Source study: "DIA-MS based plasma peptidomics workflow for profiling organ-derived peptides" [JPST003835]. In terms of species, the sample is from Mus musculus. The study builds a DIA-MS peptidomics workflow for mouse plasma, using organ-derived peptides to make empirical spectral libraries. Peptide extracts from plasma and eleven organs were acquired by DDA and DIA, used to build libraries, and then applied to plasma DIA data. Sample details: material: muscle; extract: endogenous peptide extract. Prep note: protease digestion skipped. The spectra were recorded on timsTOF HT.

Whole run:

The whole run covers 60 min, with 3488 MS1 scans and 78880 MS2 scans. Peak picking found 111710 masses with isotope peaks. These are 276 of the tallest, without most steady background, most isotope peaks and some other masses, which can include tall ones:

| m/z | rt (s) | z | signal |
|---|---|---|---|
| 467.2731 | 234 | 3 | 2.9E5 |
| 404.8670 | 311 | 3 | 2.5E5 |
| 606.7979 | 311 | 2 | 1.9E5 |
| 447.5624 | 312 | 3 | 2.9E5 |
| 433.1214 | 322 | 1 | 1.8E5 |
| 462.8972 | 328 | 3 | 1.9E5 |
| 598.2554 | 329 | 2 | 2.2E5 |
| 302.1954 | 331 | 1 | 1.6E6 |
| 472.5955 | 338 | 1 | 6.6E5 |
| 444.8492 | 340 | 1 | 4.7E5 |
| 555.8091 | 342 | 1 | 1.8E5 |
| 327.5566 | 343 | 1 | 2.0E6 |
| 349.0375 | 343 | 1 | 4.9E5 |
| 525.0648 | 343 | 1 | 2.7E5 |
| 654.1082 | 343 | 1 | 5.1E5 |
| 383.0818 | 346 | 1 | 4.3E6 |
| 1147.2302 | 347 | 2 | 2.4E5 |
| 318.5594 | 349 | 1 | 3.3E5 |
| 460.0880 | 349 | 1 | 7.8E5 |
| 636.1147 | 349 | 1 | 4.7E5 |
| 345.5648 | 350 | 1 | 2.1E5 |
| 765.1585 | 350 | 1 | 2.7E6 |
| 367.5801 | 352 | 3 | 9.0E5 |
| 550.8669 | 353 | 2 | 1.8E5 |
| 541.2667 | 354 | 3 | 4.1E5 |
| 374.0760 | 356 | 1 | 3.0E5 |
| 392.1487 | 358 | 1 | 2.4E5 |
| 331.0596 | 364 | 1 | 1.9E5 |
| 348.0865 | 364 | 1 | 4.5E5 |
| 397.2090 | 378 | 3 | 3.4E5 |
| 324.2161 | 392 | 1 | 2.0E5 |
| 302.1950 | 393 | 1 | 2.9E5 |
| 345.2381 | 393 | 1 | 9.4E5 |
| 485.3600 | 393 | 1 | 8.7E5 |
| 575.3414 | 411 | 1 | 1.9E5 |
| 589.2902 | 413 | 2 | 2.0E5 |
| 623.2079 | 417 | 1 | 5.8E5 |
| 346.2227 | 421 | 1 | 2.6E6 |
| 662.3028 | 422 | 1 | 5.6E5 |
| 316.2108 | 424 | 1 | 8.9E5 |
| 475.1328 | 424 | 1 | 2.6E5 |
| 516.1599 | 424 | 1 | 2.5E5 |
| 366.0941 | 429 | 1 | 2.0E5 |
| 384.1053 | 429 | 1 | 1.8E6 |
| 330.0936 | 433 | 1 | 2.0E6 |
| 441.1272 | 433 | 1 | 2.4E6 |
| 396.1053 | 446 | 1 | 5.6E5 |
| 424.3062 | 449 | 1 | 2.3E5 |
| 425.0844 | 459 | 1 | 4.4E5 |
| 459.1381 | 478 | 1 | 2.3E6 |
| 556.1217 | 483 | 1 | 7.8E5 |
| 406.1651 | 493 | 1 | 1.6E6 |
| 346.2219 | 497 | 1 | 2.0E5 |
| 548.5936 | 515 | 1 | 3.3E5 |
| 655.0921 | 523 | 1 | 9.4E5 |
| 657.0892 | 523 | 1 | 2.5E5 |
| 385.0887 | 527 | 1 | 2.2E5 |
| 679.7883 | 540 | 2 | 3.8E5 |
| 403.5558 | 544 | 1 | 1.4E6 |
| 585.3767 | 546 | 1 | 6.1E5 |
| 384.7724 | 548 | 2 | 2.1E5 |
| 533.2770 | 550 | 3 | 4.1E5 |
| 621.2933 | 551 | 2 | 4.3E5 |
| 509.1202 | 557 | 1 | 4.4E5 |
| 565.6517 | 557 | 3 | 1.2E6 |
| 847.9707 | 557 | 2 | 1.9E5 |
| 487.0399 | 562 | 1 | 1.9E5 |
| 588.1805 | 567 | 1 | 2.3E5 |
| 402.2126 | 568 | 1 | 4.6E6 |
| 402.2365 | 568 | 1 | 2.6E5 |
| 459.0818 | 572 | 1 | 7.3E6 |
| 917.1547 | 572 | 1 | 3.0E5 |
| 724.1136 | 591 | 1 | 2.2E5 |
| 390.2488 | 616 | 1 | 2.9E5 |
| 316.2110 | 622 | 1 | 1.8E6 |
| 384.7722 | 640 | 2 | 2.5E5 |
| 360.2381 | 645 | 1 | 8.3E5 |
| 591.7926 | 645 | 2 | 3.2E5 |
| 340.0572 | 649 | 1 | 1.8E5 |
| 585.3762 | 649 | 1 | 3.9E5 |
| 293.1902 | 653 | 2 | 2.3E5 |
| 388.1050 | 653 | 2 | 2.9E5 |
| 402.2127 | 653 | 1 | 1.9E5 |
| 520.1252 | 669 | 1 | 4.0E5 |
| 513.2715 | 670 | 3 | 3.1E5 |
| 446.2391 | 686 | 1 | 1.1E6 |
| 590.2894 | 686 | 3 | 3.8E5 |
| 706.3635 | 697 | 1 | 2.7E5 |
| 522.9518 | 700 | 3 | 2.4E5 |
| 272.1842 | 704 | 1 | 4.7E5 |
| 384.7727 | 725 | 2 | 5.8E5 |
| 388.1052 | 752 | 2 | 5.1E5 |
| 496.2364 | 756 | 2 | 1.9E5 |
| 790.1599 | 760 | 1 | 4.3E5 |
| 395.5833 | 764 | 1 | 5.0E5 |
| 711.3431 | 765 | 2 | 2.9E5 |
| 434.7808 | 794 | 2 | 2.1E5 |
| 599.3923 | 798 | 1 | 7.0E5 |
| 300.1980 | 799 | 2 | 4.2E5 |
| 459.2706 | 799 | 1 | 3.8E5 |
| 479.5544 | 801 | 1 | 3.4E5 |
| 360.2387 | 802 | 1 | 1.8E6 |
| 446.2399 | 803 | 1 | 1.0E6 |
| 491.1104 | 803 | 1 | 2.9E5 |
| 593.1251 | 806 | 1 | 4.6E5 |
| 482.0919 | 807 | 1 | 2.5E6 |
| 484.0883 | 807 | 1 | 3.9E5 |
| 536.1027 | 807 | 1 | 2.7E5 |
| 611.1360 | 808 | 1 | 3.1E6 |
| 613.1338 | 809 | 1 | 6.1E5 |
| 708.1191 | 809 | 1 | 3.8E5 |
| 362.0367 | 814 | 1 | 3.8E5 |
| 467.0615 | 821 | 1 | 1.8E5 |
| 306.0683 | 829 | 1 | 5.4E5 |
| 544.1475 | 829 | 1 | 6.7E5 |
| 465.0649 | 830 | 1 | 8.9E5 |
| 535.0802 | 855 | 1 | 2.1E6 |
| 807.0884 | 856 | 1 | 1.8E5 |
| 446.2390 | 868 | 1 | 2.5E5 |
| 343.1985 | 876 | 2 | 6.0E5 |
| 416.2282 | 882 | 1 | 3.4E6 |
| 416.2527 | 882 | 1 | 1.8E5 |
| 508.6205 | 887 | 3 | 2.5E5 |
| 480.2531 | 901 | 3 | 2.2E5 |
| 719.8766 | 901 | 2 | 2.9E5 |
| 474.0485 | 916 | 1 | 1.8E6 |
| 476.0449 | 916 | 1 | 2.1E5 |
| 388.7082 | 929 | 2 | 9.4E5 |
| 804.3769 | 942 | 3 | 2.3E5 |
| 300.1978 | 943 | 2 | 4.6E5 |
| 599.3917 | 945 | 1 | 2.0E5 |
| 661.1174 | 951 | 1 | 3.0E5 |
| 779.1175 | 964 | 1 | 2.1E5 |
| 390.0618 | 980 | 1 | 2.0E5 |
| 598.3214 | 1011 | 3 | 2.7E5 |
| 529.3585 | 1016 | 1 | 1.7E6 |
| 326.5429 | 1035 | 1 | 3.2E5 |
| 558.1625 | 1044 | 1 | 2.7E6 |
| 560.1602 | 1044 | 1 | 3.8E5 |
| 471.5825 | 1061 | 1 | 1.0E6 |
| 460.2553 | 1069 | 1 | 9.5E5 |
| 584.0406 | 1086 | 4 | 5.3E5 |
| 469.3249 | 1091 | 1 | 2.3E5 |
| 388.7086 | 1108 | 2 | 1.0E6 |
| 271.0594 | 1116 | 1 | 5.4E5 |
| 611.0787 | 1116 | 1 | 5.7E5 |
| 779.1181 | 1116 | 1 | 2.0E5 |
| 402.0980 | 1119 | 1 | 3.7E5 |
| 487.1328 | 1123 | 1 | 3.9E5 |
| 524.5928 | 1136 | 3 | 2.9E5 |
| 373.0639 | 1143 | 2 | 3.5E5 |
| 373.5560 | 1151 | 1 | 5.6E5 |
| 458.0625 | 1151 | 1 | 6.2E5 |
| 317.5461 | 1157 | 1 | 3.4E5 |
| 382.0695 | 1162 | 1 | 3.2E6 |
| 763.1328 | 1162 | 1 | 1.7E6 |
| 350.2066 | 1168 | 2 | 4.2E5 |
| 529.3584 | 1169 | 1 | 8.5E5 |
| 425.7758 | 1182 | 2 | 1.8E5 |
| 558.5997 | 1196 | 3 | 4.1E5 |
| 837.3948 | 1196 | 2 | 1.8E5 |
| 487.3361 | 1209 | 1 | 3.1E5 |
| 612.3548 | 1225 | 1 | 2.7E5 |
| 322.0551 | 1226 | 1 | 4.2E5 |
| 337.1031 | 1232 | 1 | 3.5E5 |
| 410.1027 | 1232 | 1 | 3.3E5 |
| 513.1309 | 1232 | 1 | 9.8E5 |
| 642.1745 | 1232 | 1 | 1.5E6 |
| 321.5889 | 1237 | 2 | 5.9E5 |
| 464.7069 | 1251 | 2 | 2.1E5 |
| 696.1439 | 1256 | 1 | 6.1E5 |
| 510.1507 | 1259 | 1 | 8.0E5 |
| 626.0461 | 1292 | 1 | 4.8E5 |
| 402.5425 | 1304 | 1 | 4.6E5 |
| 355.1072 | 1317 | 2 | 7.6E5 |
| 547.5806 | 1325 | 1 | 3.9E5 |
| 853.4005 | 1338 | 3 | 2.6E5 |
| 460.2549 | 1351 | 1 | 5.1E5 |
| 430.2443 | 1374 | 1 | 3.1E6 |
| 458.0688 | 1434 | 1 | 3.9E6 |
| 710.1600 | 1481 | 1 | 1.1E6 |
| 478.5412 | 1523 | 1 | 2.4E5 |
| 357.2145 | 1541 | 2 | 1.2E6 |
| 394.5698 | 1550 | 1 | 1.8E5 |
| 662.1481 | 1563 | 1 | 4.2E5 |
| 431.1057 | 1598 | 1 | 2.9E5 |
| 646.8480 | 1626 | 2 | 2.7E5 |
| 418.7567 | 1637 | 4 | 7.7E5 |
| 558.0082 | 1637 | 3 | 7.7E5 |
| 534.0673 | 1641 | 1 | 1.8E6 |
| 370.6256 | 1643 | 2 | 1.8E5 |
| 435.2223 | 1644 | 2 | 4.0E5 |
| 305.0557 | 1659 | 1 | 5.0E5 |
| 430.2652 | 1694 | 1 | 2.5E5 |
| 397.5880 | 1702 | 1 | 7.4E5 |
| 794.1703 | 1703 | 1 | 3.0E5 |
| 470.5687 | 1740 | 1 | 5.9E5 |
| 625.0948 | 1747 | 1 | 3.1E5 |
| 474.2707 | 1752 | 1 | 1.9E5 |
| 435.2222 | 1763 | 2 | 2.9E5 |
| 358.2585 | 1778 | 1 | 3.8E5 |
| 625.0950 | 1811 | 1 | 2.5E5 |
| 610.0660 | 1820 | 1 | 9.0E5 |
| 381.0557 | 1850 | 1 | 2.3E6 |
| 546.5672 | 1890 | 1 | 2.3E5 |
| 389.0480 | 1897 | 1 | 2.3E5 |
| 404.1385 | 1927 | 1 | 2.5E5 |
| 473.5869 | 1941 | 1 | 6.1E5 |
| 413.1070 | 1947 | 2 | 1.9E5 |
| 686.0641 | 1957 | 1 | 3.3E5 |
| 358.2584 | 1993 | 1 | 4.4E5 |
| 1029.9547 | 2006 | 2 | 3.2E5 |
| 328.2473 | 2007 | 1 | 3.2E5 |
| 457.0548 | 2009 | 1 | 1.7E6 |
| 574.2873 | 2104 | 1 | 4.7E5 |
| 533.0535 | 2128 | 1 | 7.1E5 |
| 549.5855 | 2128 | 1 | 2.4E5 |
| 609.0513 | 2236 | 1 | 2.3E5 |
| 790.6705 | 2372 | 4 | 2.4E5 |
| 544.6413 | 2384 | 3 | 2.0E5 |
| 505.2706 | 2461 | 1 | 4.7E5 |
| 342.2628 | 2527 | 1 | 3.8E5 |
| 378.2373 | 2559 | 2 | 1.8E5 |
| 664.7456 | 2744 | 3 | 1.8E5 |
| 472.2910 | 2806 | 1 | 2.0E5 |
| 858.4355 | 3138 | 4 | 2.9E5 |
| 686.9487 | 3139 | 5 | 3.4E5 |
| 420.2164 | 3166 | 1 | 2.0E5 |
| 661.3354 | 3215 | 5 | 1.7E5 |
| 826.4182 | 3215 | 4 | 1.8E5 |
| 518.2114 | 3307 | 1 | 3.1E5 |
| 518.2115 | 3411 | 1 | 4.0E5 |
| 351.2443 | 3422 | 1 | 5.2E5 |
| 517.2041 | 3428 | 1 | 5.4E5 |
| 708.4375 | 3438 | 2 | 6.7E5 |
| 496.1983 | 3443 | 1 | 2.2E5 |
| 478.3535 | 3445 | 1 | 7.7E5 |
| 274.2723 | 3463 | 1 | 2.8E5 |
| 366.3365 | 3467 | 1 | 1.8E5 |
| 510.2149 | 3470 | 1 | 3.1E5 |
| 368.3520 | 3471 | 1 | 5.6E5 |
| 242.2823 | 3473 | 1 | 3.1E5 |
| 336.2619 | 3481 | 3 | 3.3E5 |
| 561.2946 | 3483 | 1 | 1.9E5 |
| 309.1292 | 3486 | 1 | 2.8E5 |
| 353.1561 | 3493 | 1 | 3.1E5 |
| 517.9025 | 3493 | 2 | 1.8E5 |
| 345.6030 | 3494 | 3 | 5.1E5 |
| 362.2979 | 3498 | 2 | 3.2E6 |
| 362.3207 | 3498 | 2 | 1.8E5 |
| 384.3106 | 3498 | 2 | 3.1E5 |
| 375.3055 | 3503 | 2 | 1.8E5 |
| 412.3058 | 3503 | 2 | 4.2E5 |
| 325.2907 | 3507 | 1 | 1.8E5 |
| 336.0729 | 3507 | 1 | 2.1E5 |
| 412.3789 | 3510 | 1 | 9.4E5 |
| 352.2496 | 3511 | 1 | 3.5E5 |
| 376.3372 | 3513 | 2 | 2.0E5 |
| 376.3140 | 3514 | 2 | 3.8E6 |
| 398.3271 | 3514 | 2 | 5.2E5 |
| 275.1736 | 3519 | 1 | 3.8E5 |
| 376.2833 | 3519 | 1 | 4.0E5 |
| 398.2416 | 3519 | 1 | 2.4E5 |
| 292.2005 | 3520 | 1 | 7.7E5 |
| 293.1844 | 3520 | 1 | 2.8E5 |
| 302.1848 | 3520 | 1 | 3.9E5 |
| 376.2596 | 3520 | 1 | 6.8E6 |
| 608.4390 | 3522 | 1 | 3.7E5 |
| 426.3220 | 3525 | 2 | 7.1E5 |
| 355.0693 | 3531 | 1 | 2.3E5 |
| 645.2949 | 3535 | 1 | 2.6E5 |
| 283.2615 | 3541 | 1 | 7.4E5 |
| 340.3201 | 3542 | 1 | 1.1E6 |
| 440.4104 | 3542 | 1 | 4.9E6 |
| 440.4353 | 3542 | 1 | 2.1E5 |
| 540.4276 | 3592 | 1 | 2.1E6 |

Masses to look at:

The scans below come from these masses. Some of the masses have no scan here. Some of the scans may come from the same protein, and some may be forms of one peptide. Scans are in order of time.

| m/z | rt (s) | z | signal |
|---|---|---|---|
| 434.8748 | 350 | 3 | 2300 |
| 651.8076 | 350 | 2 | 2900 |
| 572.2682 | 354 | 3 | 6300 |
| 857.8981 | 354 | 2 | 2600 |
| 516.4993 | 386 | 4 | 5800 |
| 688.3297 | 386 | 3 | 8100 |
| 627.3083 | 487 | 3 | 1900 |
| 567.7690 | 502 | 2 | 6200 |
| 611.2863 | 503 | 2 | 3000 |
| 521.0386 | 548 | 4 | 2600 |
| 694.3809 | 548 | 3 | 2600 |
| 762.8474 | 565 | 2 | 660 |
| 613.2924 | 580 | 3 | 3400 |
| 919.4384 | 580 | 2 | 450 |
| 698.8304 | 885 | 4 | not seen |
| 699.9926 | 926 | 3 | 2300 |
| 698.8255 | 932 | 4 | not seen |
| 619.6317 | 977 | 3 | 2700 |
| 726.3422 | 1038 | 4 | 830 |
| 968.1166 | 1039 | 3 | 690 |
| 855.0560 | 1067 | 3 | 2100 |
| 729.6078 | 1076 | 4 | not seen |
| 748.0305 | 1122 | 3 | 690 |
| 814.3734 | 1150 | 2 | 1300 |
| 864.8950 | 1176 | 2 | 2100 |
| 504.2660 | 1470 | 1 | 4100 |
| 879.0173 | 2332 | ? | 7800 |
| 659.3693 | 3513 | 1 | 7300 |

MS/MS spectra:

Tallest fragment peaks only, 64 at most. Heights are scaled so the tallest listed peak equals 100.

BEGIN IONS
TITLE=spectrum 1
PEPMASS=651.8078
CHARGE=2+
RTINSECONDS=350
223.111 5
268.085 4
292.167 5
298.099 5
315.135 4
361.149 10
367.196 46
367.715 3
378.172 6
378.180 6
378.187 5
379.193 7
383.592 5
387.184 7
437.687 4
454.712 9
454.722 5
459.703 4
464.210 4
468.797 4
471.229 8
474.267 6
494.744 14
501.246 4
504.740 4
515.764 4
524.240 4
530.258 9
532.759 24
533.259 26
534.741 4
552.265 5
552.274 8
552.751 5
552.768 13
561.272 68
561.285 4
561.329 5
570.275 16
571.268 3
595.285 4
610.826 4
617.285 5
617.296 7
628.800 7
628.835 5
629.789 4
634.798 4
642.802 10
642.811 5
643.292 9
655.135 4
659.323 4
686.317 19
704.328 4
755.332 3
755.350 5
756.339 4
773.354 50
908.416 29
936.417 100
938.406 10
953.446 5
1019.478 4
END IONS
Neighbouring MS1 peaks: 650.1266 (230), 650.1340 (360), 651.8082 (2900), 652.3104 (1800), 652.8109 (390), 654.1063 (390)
Annotated peaks:
292.167  internal YK
298.099  b3-NH3
315.135  b3
367.196  y3
378.172  b7-H2O²⁺
387.184  b7²⁺
459.703  b8-H2O²⁺
471.229  b4
494.744  y8²⁺
524.240  b9-NH3²⁺
530.258  y4
532.759  b9²⁺
533.259  b9²⁺+i
552.265  b10-H2O²⁺
552.751  b10-NH3²⁺
561.272  b10²⁺
617.296  y5
642.802  parent-H2O²⁺
643.292  parent-NH3²⁺
686.317  b6
755.350  b7-H2O
756.339  b7-NH3
773.354  b7
908.416  a8
936.417  b8
Suggested sequence: GQERSQSYKGY [0.99]
Protein: Svs2 protein (Semg1, Q3B802)

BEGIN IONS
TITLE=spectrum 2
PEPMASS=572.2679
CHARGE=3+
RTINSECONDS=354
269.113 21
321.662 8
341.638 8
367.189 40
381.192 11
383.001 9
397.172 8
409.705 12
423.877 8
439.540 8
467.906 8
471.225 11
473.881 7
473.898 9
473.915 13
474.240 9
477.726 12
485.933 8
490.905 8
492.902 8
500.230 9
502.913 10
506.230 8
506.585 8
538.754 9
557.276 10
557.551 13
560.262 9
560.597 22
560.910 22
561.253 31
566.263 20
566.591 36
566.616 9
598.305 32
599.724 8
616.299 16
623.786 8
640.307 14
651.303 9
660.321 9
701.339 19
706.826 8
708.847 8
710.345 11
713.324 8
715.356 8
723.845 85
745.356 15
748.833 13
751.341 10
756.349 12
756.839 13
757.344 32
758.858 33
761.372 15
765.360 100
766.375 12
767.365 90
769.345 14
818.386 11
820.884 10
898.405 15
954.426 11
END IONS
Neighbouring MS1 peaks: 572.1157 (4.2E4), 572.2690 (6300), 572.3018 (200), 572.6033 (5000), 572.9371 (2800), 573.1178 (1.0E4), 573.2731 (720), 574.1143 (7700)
Annotated peaks:
269.113  y2
381.192  b6²⁺
397.172  y3
409.705  b7²⁺
477.726  y8²⁺
566.263  parent-H2O³⁺
566.591  parent-NH3³⁺
598.305  b5
616.299  b10²⁺
640.307  y5
651.303  b11-NH3²⁺
701.339  y11²⁺
723.845  b12²⁺
751.341  y6-H2O
756.349  y12-H2O²⁺
756.839  y12-NH3²⁺
758.858  b13-NH3²⁺
761.372  b6
765.360  y12²⁺
767.365  b13²⁺
769.345  y6
818.386  b7
820.884  y13-NH3²⁺
954.426  y8
Suggested sequence: GQQRQYGQERSQSY [0.99]
Protein: Svs2 protein (Semg1, Q3B802)

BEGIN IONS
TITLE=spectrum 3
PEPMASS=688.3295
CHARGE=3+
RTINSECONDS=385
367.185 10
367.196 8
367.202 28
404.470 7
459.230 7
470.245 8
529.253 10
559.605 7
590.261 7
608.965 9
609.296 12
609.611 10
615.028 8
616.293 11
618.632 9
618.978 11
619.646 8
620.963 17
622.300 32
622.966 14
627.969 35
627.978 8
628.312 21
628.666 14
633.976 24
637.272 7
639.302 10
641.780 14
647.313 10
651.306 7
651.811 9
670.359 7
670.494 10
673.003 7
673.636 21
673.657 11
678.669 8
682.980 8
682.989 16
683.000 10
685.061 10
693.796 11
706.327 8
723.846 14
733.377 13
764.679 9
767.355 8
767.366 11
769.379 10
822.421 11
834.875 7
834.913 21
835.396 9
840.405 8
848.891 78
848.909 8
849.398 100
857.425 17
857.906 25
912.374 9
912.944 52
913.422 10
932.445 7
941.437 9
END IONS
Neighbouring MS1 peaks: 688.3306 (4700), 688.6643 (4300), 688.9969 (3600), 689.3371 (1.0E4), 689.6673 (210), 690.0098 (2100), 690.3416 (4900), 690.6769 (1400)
Against scan 2, this peptide measures about 348.18 Da heavier. Recurring here: scan 2's b10²⁺, b12²⁺ and b13²⁺. Moved by the same mass, divided by the ion's charge: that scan's y8²⁺ to 651.811 (y11²⁺ here).
Annotated peaks:
367.196  y3
459.230  internal RSQS
470.245  b4
529.253  b9-H2O²⁺
616.293  b10²⁺
651.306  b11-NH3²⁺
651.811  y11²⁺
723.846  b12²⁺
767.366  b13²⁺
848.891  b14²⁺
849.398  b14²⁺+i
912.944  b15²⁺
932.445  b16-H2O²⁺
941.437  b16²⁺
Suggested sequence: GQQRQYGQERSQSYKGY [0.99]
Protein: Svs2 protein (Semg1, Q3B802)

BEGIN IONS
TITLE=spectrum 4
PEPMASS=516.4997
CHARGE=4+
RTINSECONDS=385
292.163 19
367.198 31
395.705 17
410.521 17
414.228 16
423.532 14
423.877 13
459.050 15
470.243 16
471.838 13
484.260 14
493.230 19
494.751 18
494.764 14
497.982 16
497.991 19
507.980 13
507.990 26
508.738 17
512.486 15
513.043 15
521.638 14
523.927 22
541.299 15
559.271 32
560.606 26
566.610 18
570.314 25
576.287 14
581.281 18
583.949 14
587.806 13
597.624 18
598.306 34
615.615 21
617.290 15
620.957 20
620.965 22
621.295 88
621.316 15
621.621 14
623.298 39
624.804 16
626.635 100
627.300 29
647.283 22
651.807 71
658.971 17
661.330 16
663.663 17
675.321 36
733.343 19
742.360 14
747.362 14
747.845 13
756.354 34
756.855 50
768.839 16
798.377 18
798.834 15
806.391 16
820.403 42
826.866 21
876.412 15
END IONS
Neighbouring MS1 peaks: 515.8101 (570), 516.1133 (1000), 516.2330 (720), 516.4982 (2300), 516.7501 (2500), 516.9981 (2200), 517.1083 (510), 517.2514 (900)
The same neutral mass as scan 3, at another charge and at about the same time. The peaks in common include scan 3's b4, y3 and y11²⁺.
Annotated peaks:
367.198  y3
470.243  b4
494.751  y8²⁺
559.271  y9²⁺
570.314  a5
576.287  internal QRQY
581.281  b5-NH3
583.949  y14³⁺
598.306  b5
617.290  y5
623.298  y10²⁺
626.635  y15³⁺
651.807  y11²⁺
733.343  y12²⁺
Suggested sequence: GQQRQYGQERSQSYKGY [0.99]
Protein: Svs2 protein (Semg1, Q3B802)

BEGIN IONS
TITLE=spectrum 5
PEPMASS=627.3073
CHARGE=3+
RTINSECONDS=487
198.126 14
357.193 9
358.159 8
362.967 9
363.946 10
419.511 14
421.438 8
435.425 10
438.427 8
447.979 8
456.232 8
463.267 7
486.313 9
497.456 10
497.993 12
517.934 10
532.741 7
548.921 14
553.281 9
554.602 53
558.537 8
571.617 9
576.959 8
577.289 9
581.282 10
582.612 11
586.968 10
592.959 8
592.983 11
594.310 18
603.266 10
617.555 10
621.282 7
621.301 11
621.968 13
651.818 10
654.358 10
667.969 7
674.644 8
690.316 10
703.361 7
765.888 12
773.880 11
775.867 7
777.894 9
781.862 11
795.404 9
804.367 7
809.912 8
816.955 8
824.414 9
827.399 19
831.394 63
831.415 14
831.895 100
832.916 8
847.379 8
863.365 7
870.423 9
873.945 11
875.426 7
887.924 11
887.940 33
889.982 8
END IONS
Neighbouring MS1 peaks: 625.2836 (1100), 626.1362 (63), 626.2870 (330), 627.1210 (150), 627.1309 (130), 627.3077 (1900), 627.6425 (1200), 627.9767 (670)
Annotated peaks:
358.159  internal EDL
456.232  b8-NH3²⁺
594.310  b10²⁺
621.301  parent-H2O³⁺
654.358  b6-H2O
690.316  y12-NH3²⁺
773.880  b13²⁺
804.367  y7-NH3
831.394  b14²⁺
831.895  b14²⁺+i
887.940  b15²⁺
Suggested sequence: VQQKSTQQMKTEEDLS [0.90]
Protein: Svs2 protein (Semg1, Q3B802)

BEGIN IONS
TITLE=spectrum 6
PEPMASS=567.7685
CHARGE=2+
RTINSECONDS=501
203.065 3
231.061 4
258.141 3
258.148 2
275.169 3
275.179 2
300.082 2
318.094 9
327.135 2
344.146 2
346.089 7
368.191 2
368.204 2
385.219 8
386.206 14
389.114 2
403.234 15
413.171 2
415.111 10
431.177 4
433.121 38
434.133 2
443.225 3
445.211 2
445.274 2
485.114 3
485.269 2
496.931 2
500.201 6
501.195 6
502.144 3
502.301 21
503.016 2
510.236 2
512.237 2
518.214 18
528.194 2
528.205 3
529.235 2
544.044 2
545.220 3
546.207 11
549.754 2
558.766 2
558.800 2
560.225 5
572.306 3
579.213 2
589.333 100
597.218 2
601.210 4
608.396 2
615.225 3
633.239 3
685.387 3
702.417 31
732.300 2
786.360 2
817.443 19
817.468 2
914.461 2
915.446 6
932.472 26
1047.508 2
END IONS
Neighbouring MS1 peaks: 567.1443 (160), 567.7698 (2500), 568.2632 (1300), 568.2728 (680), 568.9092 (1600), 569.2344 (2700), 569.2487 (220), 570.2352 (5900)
Annotated peaks:
203.065  b2
231.061  internal DD
258.148  y2-NH3
275.169  y2
300.082  b3-H2O
318.094  b3
344.146  internal DDL
346.089  internal DDD
385.219  y3-H2O
386.206  y3-NH3
403.234  y3
415.111  b4-H2O
431.177  internal DDLS
433.121  b4
443.225  internal SVQQ
485.269  y4-NH3
502.301  y4
518.214  a5
528.194  b5-H2O
546.207  b5
558.766  parent-H2O²⁺
572.306  y5-NH3
589.333  y5
615.225  b6-H2O
633.239  b6
685.387  y6-NH3
702.417  y6
732.300  b7
817.443  y7
914.461  y8-H2O
915.446  y8-NH3
932.472  y8
1047.508  y9
Suggested sequence: SDDDLSVQQK [0.99]
Protein: Svs2 protein (Semg1, Q3B802)

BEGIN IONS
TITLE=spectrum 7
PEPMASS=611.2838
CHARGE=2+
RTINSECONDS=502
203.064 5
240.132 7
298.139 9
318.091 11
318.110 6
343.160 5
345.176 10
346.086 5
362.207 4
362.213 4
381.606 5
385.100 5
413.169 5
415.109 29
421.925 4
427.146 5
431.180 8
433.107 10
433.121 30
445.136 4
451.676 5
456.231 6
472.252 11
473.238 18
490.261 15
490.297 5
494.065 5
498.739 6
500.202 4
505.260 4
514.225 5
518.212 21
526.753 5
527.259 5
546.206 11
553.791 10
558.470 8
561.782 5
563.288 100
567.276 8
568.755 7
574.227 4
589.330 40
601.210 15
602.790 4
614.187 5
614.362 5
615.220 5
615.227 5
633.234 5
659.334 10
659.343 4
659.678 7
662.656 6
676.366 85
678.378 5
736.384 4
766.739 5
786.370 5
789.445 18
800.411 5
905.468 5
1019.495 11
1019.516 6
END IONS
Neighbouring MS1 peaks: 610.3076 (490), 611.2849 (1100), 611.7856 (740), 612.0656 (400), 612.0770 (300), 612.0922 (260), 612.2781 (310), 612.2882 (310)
Relative to scan 6, the neutral mass is about 87.03 Da heavier. Shared peaks include scan 6's b2, b3, b4, b5 and b6. Moved by the same mass: scan 6's y2 to 362.207 (y3 here), y3 to 490.261 (y4 here), y4 to 589.330 (y5 here), y5 to 676.366 (y6 here), y6 to 789.445 (y7 here).
Annotated peaks:
203.064  b2
318.091  b3
345.176  y3-NH3
346.086  internal DDD
362.207  y3
415.109  b4-H2O
431.180  internal DDLS
433.121  b4
472.252  y4-H2O
473.238  y4-NH3
490.261  y4
518.212  a5
546.206  b5
589.330  y5
615.227  b6-H2O
633.234  b6
659.334  y6-NH3
676.366  y6
789.445  y7
1019.495  y9
Suggested sequence: SDDDLSVQQKS [0.99]
Protein: Svs2 protein (Semg1, Q3B802)

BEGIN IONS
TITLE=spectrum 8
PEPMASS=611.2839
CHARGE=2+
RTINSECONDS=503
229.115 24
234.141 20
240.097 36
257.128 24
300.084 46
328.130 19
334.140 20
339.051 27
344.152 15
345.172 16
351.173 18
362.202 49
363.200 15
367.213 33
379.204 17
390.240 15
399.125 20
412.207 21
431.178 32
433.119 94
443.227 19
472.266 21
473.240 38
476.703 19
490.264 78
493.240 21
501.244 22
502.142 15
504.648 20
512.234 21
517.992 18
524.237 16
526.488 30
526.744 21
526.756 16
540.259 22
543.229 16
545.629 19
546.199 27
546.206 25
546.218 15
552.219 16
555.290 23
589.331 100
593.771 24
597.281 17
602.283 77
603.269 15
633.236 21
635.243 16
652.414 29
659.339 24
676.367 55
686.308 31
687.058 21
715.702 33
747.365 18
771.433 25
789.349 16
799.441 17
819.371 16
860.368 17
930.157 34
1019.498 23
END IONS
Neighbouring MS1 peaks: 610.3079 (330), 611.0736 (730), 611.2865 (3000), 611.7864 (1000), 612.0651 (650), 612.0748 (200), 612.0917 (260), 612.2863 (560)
The same precursor as scan 7 and at about the same time. Recurring here: scan 7's b4, b5, b6, y3, y4, y5, y6 and y9.
Annotated peaks:
234.141  y2
300.084  b3-H2O
345.172  y3-NH3
362.202  y3
431.178  internal DDLS
433.119  b4
443.227  internal SVQQ
473.240  y4-NH3
490.264  y4
501.244  y9-H2O²⁺
546.206  b5
589.331  y5
602.283  parent-H2O²⁺
633.236  b6
659.339  y6-NH3
676.367  y6
771.433  y7-H2O
860.368  b8
1019.498  y9
Suggested sequence: SDDDLSVQQKS [0.99]
Protein: Svs2 protein (Semg1, Q3B802)

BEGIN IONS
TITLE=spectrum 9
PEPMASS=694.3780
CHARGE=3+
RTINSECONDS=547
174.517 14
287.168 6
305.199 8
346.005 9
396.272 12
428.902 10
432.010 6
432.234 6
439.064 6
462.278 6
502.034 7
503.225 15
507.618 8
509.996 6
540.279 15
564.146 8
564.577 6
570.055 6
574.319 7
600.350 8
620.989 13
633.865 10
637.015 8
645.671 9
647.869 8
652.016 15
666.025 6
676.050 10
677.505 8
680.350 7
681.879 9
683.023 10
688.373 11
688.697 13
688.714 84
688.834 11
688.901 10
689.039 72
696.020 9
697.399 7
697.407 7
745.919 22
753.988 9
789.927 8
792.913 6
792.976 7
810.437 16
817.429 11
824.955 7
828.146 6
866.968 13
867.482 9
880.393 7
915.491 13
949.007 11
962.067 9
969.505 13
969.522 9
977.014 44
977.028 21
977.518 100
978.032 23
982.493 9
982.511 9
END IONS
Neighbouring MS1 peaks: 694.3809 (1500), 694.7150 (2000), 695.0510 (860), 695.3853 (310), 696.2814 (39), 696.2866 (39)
Annotated peaks:
462.278  b4
600.350  y9²⁺
647.869  b10²⁺
681.879  y10²⁺
688.373  parent-H2O³⁺
688.697  parent-NH3³⁺
688.901  b11-NH3²⁺
697.399  b11²⁺
745.919  y11²⁺
810.437  y12²⁺
817.429  b13-NH3²⁺
866.968  y13²⁺
915.491  y7
977.014  y15²⁺
977.518  y15²⁺+i
Suggested sequence: KGYLEQYRKKVQEQQR [0.99]
Protein: Svs2 protein (Semg1, Q3B802)

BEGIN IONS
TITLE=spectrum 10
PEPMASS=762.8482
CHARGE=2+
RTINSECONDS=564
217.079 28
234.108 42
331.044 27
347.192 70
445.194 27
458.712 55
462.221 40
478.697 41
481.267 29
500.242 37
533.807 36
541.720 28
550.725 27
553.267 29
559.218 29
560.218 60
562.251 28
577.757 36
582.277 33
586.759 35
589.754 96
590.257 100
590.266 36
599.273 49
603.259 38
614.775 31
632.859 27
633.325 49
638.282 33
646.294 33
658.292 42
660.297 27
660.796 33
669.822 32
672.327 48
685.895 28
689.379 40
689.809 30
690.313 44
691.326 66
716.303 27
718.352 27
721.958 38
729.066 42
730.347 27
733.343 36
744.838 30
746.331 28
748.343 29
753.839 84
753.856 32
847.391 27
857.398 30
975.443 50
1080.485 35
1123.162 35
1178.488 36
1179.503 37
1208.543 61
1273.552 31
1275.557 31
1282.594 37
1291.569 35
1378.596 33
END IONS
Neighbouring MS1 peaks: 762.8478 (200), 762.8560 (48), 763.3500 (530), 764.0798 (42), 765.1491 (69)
Annotated peaks:
217.079  y2-NH3
234.108  y2
347.192  y3
445.194  y4-NH3
458.712  b8-H2O²⁺
462.221  y4
559.218  b5-NH3
589.754  b10²⁺
590.257  b10²⁺+i
646.294  b11²⁺
660.297  y11-NH3²⁺
660.796  y11-NH3²⁺+i
689.809  b12²⁺
690.313  b12²⁺+i
753.839  parent-H2O²⁺
1080.485  y9
1178.488  b10
1208.543  y10
1273.552  b11-H2O
1291.569  b11
1378.596  b12
Suggested sequence: STQQMKTEEDLSQ [0.90]
Protein: Svs2 protein (Semg1, Q3B802)

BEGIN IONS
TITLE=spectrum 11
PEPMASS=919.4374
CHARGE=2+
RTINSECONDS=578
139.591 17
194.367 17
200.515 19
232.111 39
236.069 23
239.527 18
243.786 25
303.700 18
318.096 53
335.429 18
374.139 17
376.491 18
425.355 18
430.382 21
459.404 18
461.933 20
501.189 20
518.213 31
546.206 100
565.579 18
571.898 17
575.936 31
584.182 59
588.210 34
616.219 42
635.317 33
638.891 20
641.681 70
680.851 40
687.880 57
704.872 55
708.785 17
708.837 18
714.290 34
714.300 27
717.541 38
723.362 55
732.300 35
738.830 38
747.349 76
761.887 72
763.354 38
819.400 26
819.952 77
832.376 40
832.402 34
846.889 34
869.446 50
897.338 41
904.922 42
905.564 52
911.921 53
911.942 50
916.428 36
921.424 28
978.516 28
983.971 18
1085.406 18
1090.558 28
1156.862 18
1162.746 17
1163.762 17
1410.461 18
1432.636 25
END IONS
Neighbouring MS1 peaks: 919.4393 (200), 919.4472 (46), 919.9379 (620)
Compared with scan 7, this peptide measures about 616.31 Da heavier. Recurring here: scan 7's b3 and b5. Moved by the same mass: that scan's y3 to 978.516 (y8 here).
Annotated peaks:
318.096  b3
518.213  a5
546.206  b5
635.317  y5
714.290  b7-H2O
732.300  b7
978.516  y8
1432.636  b13
Suggested sequence: SDDDLSVQQKSTQQMK [0.90]
Protein: Svs2 protein (Semg1, Q3B802)

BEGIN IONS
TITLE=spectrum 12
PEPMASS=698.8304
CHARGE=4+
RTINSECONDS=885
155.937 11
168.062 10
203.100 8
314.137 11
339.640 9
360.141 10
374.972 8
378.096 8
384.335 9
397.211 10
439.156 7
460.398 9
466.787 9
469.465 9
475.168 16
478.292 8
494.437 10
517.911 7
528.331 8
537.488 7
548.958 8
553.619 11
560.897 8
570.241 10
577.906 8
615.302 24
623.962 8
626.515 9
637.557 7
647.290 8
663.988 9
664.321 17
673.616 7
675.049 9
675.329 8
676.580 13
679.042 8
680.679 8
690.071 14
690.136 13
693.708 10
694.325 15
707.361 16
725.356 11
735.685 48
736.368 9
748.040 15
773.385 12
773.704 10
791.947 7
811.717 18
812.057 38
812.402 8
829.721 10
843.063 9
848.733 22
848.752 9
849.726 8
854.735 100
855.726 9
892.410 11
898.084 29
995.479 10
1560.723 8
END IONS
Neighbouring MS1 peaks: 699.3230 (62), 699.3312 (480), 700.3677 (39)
Annotated peaks:
203.100  a2
360.141  b3
397.211  y3
475.168  b4
570.241  b5-H2O
663.988  y16³⁺
664.321  y16³⁺+i
694.325  parent-H2O⁴⁺
735.685  y18³⁺
773.385  y19³⁺
811.717  y20³⁺
812.057  y20³⁺+i
854.735  y21³⁺
995.479  y16²⁺
Suggested sequence: TEEDLSQFGQQRQYGQERSQSYK [0.90]
Protein: Svs2 protein (Semg1, Q3B802)

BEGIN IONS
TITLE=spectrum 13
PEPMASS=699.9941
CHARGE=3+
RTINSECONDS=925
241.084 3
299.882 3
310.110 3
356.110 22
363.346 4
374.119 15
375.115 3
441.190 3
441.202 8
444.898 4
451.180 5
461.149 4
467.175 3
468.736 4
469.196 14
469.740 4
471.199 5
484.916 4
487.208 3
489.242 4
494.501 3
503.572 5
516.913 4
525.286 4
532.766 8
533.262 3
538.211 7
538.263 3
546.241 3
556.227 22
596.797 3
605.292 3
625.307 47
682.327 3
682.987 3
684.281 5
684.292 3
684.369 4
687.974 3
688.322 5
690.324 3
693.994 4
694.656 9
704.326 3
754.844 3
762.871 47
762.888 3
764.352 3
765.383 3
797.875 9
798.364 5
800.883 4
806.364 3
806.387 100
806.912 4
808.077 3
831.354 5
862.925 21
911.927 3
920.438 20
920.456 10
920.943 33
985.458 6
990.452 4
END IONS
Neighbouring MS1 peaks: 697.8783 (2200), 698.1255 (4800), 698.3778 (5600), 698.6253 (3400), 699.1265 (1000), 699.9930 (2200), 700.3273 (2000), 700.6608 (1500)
Annotated peaks:
241.084  b2-H2O
356.110  b3-H2O
374.119  b3
468.736  y7²⁺
469.196  b4-H2O
487.208  b4
489.242  y4
532.766  y8²⁺
556.227  b5-H2O
596.797  y9²⁺
625.307  y10²⁺
684.281  b6-H2O
690.324  y11-NH3²⁺
693.994  parent-H2O³⁺
762.871  y12²⁺
797.875  y13-NH3²⁺
806.387  y13²⁺
831.354  b7-H2O
862.925  y14²⁺
911.927  y15-NH3²⁺
920.438  y15²⁺
920.943  y15²⁺+i
Suggested sequence: EEDLSQFGQQRQYGQER [0.99]
Protein: Svs2 protein (Semg1, Q3B802)

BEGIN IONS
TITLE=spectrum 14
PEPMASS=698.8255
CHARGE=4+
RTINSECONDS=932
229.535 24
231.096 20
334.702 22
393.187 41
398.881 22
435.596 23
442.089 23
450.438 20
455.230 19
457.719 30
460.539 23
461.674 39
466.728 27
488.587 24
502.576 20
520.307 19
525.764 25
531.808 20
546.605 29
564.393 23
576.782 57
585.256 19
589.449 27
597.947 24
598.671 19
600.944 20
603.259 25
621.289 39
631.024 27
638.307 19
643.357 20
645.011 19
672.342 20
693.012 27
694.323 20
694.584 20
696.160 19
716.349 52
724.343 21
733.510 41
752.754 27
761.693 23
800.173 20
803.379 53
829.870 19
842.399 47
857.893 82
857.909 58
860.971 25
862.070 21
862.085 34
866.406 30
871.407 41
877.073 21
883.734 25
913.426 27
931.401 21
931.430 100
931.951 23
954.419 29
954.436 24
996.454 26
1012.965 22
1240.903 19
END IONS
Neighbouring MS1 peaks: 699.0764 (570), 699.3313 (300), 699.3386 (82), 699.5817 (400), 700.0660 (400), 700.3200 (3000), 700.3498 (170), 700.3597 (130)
Annotated peaks:
393.187  b7-H2O²⁺
585.256  b5-H2O
603.259  b5
621.289  y15³⁺
694.323  parent-H2O⁴⁺
716.349  b6
803.379  b7
857.893  y14²⁺
913.426  b8-H2O
931.430  b8
954.419  y8
Suggested sequence: KTEEDLSQFGQQRQYGQERSQSY [0.90]
Protein: Svs2 protein (Semg1, Q3B802)

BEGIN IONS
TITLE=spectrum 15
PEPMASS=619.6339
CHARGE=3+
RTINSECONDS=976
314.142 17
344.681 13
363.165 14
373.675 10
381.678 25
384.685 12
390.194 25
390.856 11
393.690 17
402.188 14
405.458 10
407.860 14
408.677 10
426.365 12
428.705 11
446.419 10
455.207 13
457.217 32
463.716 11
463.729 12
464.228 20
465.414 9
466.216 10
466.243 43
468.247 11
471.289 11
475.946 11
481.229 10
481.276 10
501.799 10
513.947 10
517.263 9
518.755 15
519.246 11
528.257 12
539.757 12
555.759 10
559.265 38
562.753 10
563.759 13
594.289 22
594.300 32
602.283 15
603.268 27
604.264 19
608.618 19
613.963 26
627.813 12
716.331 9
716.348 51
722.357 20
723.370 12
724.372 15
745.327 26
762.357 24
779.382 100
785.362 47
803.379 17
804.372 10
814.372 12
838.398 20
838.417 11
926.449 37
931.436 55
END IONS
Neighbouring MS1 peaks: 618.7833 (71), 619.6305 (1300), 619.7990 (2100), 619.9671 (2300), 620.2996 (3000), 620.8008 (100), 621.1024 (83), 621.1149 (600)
Against scan 14, this peptide measures about 935.39 Da lighter. Shared peaks include that scan's b5, b6, b7 and b8. Shifted by that mass, divided by the ion's charge: scan 14's y14²⁺ to 390.194 (y6²⁺ here).
Annotated peaks:
363.165  internal SQF
381.678  y6-NH3²⁺
390.194  y6²⁺
402.188  b7²⁺
457.217  b8-H2O²⁺
463.729  y7²⁺
466.243  y3
519.246  y8-NH3²⁺
539.757  b9²⁺
559.265  b10-H2O²⁺
594.300  y4
603.268  b5
613.963  parent-NH3³⁺
627.813  y10²⁺
716.348  b6
722.357  y5
762.357  y6-NH3
779.382  y6
785.362  b7-H2O
803.379  b7
814.372  y13²⁺
838.398  b14²⁺
926.449  y7
931.436  b8
Suggested sequence: KTEEDLSQFGQQRQY [0.99]
Protein: Svs2 protein (Semg1, Q3B802)

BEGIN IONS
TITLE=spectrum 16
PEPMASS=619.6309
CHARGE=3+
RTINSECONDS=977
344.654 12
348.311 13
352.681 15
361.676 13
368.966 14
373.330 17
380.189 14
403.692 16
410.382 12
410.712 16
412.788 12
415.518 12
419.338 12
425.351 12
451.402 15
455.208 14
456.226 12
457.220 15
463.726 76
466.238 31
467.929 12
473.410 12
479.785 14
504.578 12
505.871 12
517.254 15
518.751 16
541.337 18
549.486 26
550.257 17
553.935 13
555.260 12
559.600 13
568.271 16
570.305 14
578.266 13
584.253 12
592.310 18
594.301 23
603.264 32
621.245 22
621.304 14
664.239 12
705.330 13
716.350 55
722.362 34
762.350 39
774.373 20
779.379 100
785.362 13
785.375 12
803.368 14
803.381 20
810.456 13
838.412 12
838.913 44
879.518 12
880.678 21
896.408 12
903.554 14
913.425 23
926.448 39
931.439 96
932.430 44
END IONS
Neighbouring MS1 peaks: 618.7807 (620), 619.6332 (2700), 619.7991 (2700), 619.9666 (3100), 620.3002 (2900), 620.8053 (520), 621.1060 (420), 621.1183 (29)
Same precursor as scan 15 and at about the same time. Shared peaks include scan 15's b8, b14²⁺, y3, y4, y5, y6, y7 and y7²⁺.
Annotated peaks:
361.676  y5²⁺
455.208  y7-NH3²⁺
457.220  b8-H2O²⁺
463.726  y7²⁺
466.238  y3
568.271  b10²⁺
594.301  y4
603.264  b5
705.330  y5-NH3
716.350  b6
722.362  y5
762.350  y6-NH3
774.373  b13²⁺
779.379  y6
785.362  b7-H2O
803.381  b7
838.412  b14²⁺
913.425  b8-H2O
926.448  y7
931.439  b8
Suggested sequence: KTEEDLSQFGQQRQY [0.99]
Protein: Svs2 protein (Semg1, Q3B802)

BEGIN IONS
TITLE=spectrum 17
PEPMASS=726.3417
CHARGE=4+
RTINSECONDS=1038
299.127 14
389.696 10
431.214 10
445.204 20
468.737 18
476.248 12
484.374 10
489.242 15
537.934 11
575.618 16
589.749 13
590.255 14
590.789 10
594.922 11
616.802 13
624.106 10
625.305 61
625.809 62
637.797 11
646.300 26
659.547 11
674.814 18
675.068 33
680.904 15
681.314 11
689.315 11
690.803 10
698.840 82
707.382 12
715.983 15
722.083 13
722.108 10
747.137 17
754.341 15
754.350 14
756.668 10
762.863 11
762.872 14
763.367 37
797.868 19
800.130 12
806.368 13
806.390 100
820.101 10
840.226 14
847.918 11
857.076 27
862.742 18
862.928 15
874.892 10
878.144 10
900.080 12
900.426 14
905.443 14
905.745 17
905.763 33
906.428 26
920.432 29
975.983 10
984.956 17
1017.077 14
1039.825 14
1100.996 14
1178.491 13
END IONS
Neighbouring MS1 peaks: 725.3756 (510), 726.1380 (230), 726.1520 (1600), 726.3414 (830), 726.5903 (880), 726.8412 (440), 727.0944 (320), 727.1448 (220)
Relative to scan 13, this peptide measures about 804.38 Da heavier. Shared peaks include scan 13's y4, y7²⁺, y10²⁺, y12²⁺, y13²⁺, y14²⁺ and y15²⁺. Moved by the same mass: scan 13's b3 to 1178.491 (b10 here).
Annotated peaks:
445.204  b4
468.737  y7²⁺
476.248  internal LSQF
489.242  y4
537.934  y13³⁺
575.618  y14³⁺
589.749  b10²⁺
590.255  b10²⁺+i
616.802  y10-NH3²⁺
625.305  y10²⁺
625.809  y10²⁺+i
646.300  b11²⁺
698.840  y11²⁺
722.083  parent-NH3⁴⁺
754.350  y12-NH3²⁺
762.872  y12²⁺
797.868  y13-NH3²⁺
806.390  y13²⁺
862.742  y21³⁺
862.928  y14²⁺
920.432  y15²⁺
984.956  y16²⁺
1178.491  b10
Suggested sequence: STQQMKTEEDLSQFGQQRQYGQER [0.90]
Protein: Svs2 protein (Semg1, Q3B802)

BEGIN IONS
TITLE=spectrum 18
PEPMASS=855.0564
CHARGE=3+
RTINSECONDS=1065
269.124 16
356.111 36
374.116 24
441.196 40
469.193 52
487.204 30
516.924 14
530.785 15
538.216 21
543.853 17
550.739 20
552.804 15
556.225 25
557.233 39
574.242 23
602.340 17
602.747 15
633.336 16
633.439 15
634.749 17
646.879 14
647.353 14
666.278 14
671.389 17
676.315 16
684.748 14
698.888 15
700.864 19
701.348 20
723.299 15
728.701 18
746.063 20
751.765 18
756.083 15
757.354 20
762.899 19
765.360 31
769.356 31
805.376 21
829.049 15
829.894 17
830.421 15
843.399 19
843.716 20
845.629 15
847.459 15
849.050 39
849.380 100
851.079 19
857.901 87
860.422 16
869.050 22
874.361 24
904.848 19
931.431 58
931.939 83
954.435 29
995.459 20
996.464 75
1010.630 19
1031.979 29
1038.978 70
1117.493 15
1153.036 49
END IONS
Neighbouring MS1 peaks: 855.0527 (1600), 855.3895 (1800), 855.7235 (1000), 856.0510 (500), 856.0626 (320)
Against scan 14, this peptide measures about 229.13 Da lighter. The peaks in common include that scan's y8 and y14²⁺. Shifted by that mass: scan 14's b7 to 574.242 (b5 here).
Annotated peaks:
356.111  b3-H2O
374.116  b3
469.193  b4-H2O
487.204  b4
550.739  y9-NH3²⁺
556.225  b5-H2O
574.242  b5
765.360  y12²⁺
769.356  y6
805.376  b13²⁺
849.050  parent-H2O³⁺
849.380  parent-NH3³⁺
857.901  y14²⁺
931.431  y15²⁺
931.939  y15²⁺+i
954.435  y8
995.459  y16²⁺
1031.979  b17-NH3²⁺
1038.978  y17²⁺
1117.493  y9
1153.036  y19²⁺
Suggested sequence: EEDLSQFGQQRQYGQERSQSY [0.99]
Protein: Svs2 protein (Semg1, Q3B802)

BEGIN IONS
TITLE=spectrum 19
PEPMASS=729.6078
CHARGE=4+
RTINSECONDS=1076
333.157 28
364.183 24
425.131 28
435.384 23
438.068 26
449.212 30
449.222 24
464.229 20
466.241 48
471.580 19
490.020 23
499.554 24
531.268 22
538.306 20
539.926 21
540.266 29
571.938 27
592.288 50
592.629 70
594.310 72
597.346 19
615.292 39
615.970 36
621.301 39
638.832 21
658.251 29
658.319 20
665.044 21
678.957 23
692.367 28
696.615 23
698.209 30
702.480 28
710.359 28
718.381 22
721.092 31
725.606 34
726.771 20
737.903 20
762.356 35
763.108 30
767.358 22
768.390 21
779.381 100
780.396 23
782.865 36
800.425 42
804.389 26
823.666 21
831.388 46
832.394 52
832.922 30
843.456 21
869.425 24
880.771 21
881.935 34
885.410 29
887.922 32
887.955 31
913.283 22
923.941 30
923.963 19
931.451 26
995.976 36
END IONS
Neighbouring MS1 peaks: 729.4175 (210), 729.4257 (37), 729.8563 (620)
Relative to scan 15, this peptide measures about 1058.52 Da heavier. The peaks in common include that scan's y3, y4 and y6. Moved by the same mass, divided by the ion's charge: that scan's b7²⁺ to 931.451 (b16²⁺ here).
Annotated peaks:
333.157  internal QFG
449.212  y3-NH3
466.241  y3
592.288  b15³⁺
594.310  y4
621.301  b16³⁺
762.356  y6-NH3
779.381  y6
800.425  b7
831.388  b14²⁺
869.425  b22³⁺
887.922  b15²⁺
931.451  b16²⁺
Suggested sequence: VQQKSTQQMKTEEDLSQFGQQRQY [0.90]
Protein: Svs2 protein (Semg1, Q3B802)

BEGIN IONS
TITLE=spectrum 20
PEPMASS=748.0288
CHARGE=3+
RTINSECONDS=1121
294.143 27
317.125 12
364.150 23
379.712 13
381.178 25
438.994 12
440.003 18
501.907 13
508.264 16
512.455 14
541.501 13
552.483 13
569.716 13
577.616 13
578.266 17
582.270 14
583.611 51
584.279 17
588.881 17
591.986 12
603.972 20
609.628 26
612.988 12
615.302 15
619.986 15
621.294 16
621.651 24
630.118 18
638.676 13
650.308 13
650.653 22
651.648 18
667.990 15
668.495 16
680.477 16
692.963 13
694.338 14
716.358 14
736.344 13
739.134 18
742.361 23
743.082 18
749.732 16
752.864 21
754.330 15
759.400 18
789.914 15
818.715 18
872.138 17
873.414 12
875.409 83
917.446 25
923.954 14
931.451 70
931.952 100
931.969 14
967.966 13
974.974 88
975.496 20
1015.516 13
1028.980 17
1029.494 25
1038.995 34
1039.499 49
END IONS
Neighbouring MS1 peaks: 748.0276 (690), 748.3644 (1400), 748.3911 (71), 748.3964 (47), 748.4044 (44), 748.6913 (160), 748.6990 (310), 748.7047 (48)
Annotated peaks:
294.143  y2
364.150  y3-NH3
381.178  y3
508.264  b9²⁺
742.361  parent-NH3³⁺
752.864  b13²⁺
759.400  b7
931.451  b16²⁺
931.952  b16²⁺+i
974.974  b17²⁺
1015.516  b9
1038.995  b18²⁺
1039.499  b18²⁺+i
Suggested sequence: SVQQKSTQQMKTEEDLSQF [0.90]
Protein: Svs2 protein (Semg1, Q3B802)

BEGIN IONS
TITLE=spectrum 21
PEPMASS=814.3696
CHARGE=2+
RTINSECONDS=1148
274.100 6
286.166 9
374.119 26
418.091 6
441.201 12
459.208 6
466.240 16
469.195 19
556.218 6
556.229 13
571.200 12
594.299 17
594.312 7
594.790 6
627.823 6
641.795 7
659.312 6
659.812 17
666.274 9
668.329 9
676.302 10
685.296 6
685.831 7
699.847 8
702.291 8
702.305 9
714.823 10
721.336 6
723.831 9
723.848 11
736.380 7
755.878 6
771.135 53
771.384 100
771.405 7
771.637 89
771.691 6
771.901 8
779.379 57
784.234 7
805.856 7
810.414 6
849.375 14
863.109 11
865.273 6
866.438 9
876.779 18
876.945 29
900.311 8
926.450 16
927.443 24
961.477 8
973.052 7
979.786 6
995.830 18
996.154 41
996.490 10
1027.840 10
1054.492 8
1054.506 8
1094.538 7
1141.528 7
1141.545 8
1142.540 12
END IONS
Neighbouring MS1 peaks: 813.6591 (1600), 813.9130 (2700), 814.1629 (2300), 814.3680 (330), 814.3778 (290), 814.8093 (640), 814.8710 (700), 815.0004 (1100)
Against scan 16, the neutral mass is about 229.15 Da lighter. Recurring here: that scan's y3, y4, y6 and y7. Moved by the same mass, divided by the ion's charge: scan 16's b5 to 374.119 (b3 here), b8 to 702.291 (b6 here), b13²⁺ to 659.812 (b11²⁺ here), b14²⁺ to 723.831 (b12²⁺ here).
Annotated peaks:
374.119  b3
466.240  y3
469.195  b4-H2O
556.229  b5-H2O
594.299  y4
627.823  y10²⁺
659.812  b11²⁺
702.291  b6
714.823  b12-H2O²⁺
723.831  b12²⁺
779.379  y6
805.856  parent-NH3²⁺
849.375  b7
926.450  y7
1054.506  y8
1141.545  y9
Suggested sequence: EEDLSQFGQQRQY [0.99]
Protein: Svs2 protein (Semg1, Q3B802)

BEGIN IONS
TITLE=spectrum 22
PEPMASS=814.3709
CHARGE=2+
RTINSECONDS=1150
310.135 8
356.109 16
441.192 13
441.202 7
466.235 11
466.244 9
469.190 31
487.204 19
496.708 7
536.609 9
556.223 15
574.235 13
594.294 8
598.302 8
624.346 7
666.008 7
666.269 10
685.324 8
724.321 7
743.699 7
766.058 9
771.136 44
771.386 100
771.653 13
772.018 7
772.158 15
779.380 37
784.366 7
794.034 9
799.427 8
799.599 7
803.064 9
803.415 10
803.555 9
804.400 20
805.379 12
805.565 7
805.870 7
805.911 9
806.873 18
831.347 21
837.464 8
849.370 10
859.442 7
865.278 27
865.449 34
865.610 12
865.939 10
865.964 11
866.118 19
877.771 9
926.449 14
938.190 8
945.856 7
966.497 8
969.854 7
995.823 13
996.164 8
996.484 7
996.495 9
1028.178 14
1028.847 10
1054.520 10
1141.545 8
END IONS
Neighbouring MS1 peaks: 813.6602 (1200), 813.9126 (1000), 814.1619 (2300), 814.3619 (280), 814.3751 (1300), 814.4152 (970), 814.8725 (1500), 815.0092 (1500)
The same precursor as scan 21 and at about the same time. The peaks in common include that scan's b7, y3, y4, y6, y7, y8 and y9.
Annotated peaks:
310.135  y2
356.109  b3-H2O
466.244  y3
469.190  b4-H2O
487.204  b4
556.223  b5-H2O
574.235  b5
594.294  y4
685.324  y11²⁺
779.380  y6
805.379  parent-H2O²⁺
805.870  parent-NH3²⁺
831.347  b7-H2O
849.370  b7
926.449  y7
1054.520  y8
1141.545  y9
Suggested sequence: EEDLSQFGQQRQY [0.99]
Protein: Svs2 protein (Semg1, Q3B802)

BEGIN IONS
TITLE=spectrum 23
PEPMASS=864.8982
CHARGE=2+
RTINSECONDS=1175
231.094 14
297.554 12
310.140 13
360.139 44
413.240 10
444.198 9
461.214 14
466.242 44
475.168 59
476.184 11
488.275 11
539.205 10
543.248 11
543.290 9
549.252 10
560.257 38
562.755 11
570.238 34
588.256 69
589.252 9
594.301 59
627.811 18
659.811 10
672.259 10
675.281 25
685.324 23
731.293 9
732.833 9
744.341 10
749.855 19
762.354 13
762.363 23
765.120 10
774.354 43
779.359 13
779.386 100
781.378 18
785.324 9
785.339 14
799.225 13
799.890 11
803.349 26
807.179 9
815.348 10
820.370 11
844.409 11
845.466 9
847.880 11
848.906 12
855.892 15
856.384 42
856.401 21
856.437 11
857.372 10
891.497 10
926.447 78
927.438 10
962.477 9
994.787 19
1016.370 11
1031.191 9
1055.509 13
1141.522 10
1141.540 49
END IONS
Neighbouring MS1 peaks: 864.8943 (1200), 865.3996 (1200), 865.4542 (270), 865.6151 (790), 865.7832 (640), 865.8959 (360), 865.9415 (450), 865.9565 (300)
Against scan 22, the neutral mass is about 101.05 Da heavier. The peaks in common include scan 22's y2, y3, y4, y6, y7, y9 and y11²⁺. Shifted by that mass: that scan's b4 to 588.256 (b5 here), b5 to 675.281 (b6 here).
Annotated peaks:
231.094  b2
310.140  y2
360.139  b3
461.214  internal QFGQ
466.242  y3
475.168  b4
560.257  a5
562.755  y9-NH3²⁺
570.238  b5-H2O
588.256  b5
594.301  y4
627.811  y10²⁺
675.281  b6
685.324  y11²⁺
749.855  y12²⁺
762.354  y6-NH3
774.354  b13²⁺
779.386  y6
785.324  b7-H2O
803.349  b7
855.892  parent-H2O²⁺
856.384  parent-NH3²⁺
856.401  parent-H2O²⁺+i
926.447  y7
1141.540  y9
Suggested sequence: TEEDLSQFGQQRQY [0.99]
Protein: Svs2 protein (Semg1, Q3B802)

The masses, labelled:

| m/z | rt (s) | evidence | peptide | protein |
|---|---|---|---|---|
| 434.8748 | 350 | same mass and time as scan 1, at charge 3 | GQERSQSYKGY | Semg1 |
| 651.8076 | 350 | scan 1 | GQERSQSYKGY | Semg1 |
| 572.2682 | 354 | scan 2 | GQQRQYGQERSQSY | Semg1 |
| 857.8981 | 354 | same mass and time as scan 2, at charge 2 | GQQRQYGQERSQSY | Semg1 |
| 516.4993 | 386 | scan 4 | GQQRQYGQERSQSYKGY | Semg1 |
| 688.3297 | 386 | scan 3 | GQQRQYGQERSQSYKGY | Semg1 |
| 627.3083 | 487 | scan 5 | VQQKSTQQMKTEEDLS | Semg1 |
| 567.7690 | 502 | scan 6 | SDDDLSVQQK | Semg1 |
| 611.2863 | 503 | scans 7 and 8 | SDDDLSVQQKS | Semg1 |
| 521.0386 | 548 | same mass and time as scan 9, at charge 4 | KGYLEQYRKKVQEQQR | Semg1 |
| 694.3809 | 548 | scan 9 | KGYLEQYRKKVQEQQR | Semg1 |
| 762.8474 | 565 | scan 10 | STQQMKTEEDLSQ | Semg1 |
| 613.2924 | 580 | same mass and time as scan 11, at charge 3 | SDDDLSVQQKSTQQMK | Semg1 |
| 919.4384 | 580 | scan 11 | SDDDLSVQQKSTQQMK | Semg1 |
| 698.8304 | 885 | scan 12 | TEEDLSQFGQQRQYGQERSQSYK | Semg1 |
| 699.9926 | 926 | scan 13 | EEDLSQFGQQRQYGQER | Semg1 |
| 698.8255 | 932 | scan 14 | KTEEDLSQFGQQRQYGQERSQSY | Semg1 |
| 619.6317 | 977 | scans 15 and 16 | KTEEDLSQFGQQRQY | Semg1 |
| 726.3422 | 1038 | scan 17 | STQQMKTEEDLSQFGQQRQYGQER | Semg1 |
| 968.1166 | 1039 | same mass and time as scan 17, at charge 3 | STQQMKTEEDLSQFGQQRQYGQER | Semg1 |
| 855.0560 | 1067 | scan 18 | EEDLSQFGQQRQYGQERSQSY | Semg1 |
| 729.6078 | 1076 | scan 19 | VQQKSTQQMKTEEDLSQFGQQRQY | Semg1 |
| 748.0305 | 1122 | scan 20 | SVQQKSTQQMKTEEDLSQF | Semg1 |
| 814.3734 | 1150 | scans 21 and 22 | EEDLSQFGQQRQY | Semg1 |
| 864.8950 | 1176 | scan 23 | TEEDLSQFGQQRQY | Semg1 |
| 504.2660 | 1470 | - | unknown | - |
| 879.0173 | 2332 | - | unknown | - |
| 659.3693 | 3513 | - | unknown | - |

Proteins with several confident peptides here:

- Scans 1, 2, 3, 4, 5, 6, 7, 8, 9, 10, 11, 12, 13, 14, 15, 16, 17, 18, 19, 20, 21, 22 and 23: 19 peptides of Svs2 protein (Semg1, Q3B802). These scans cover residues 299-352 of its 409 residues.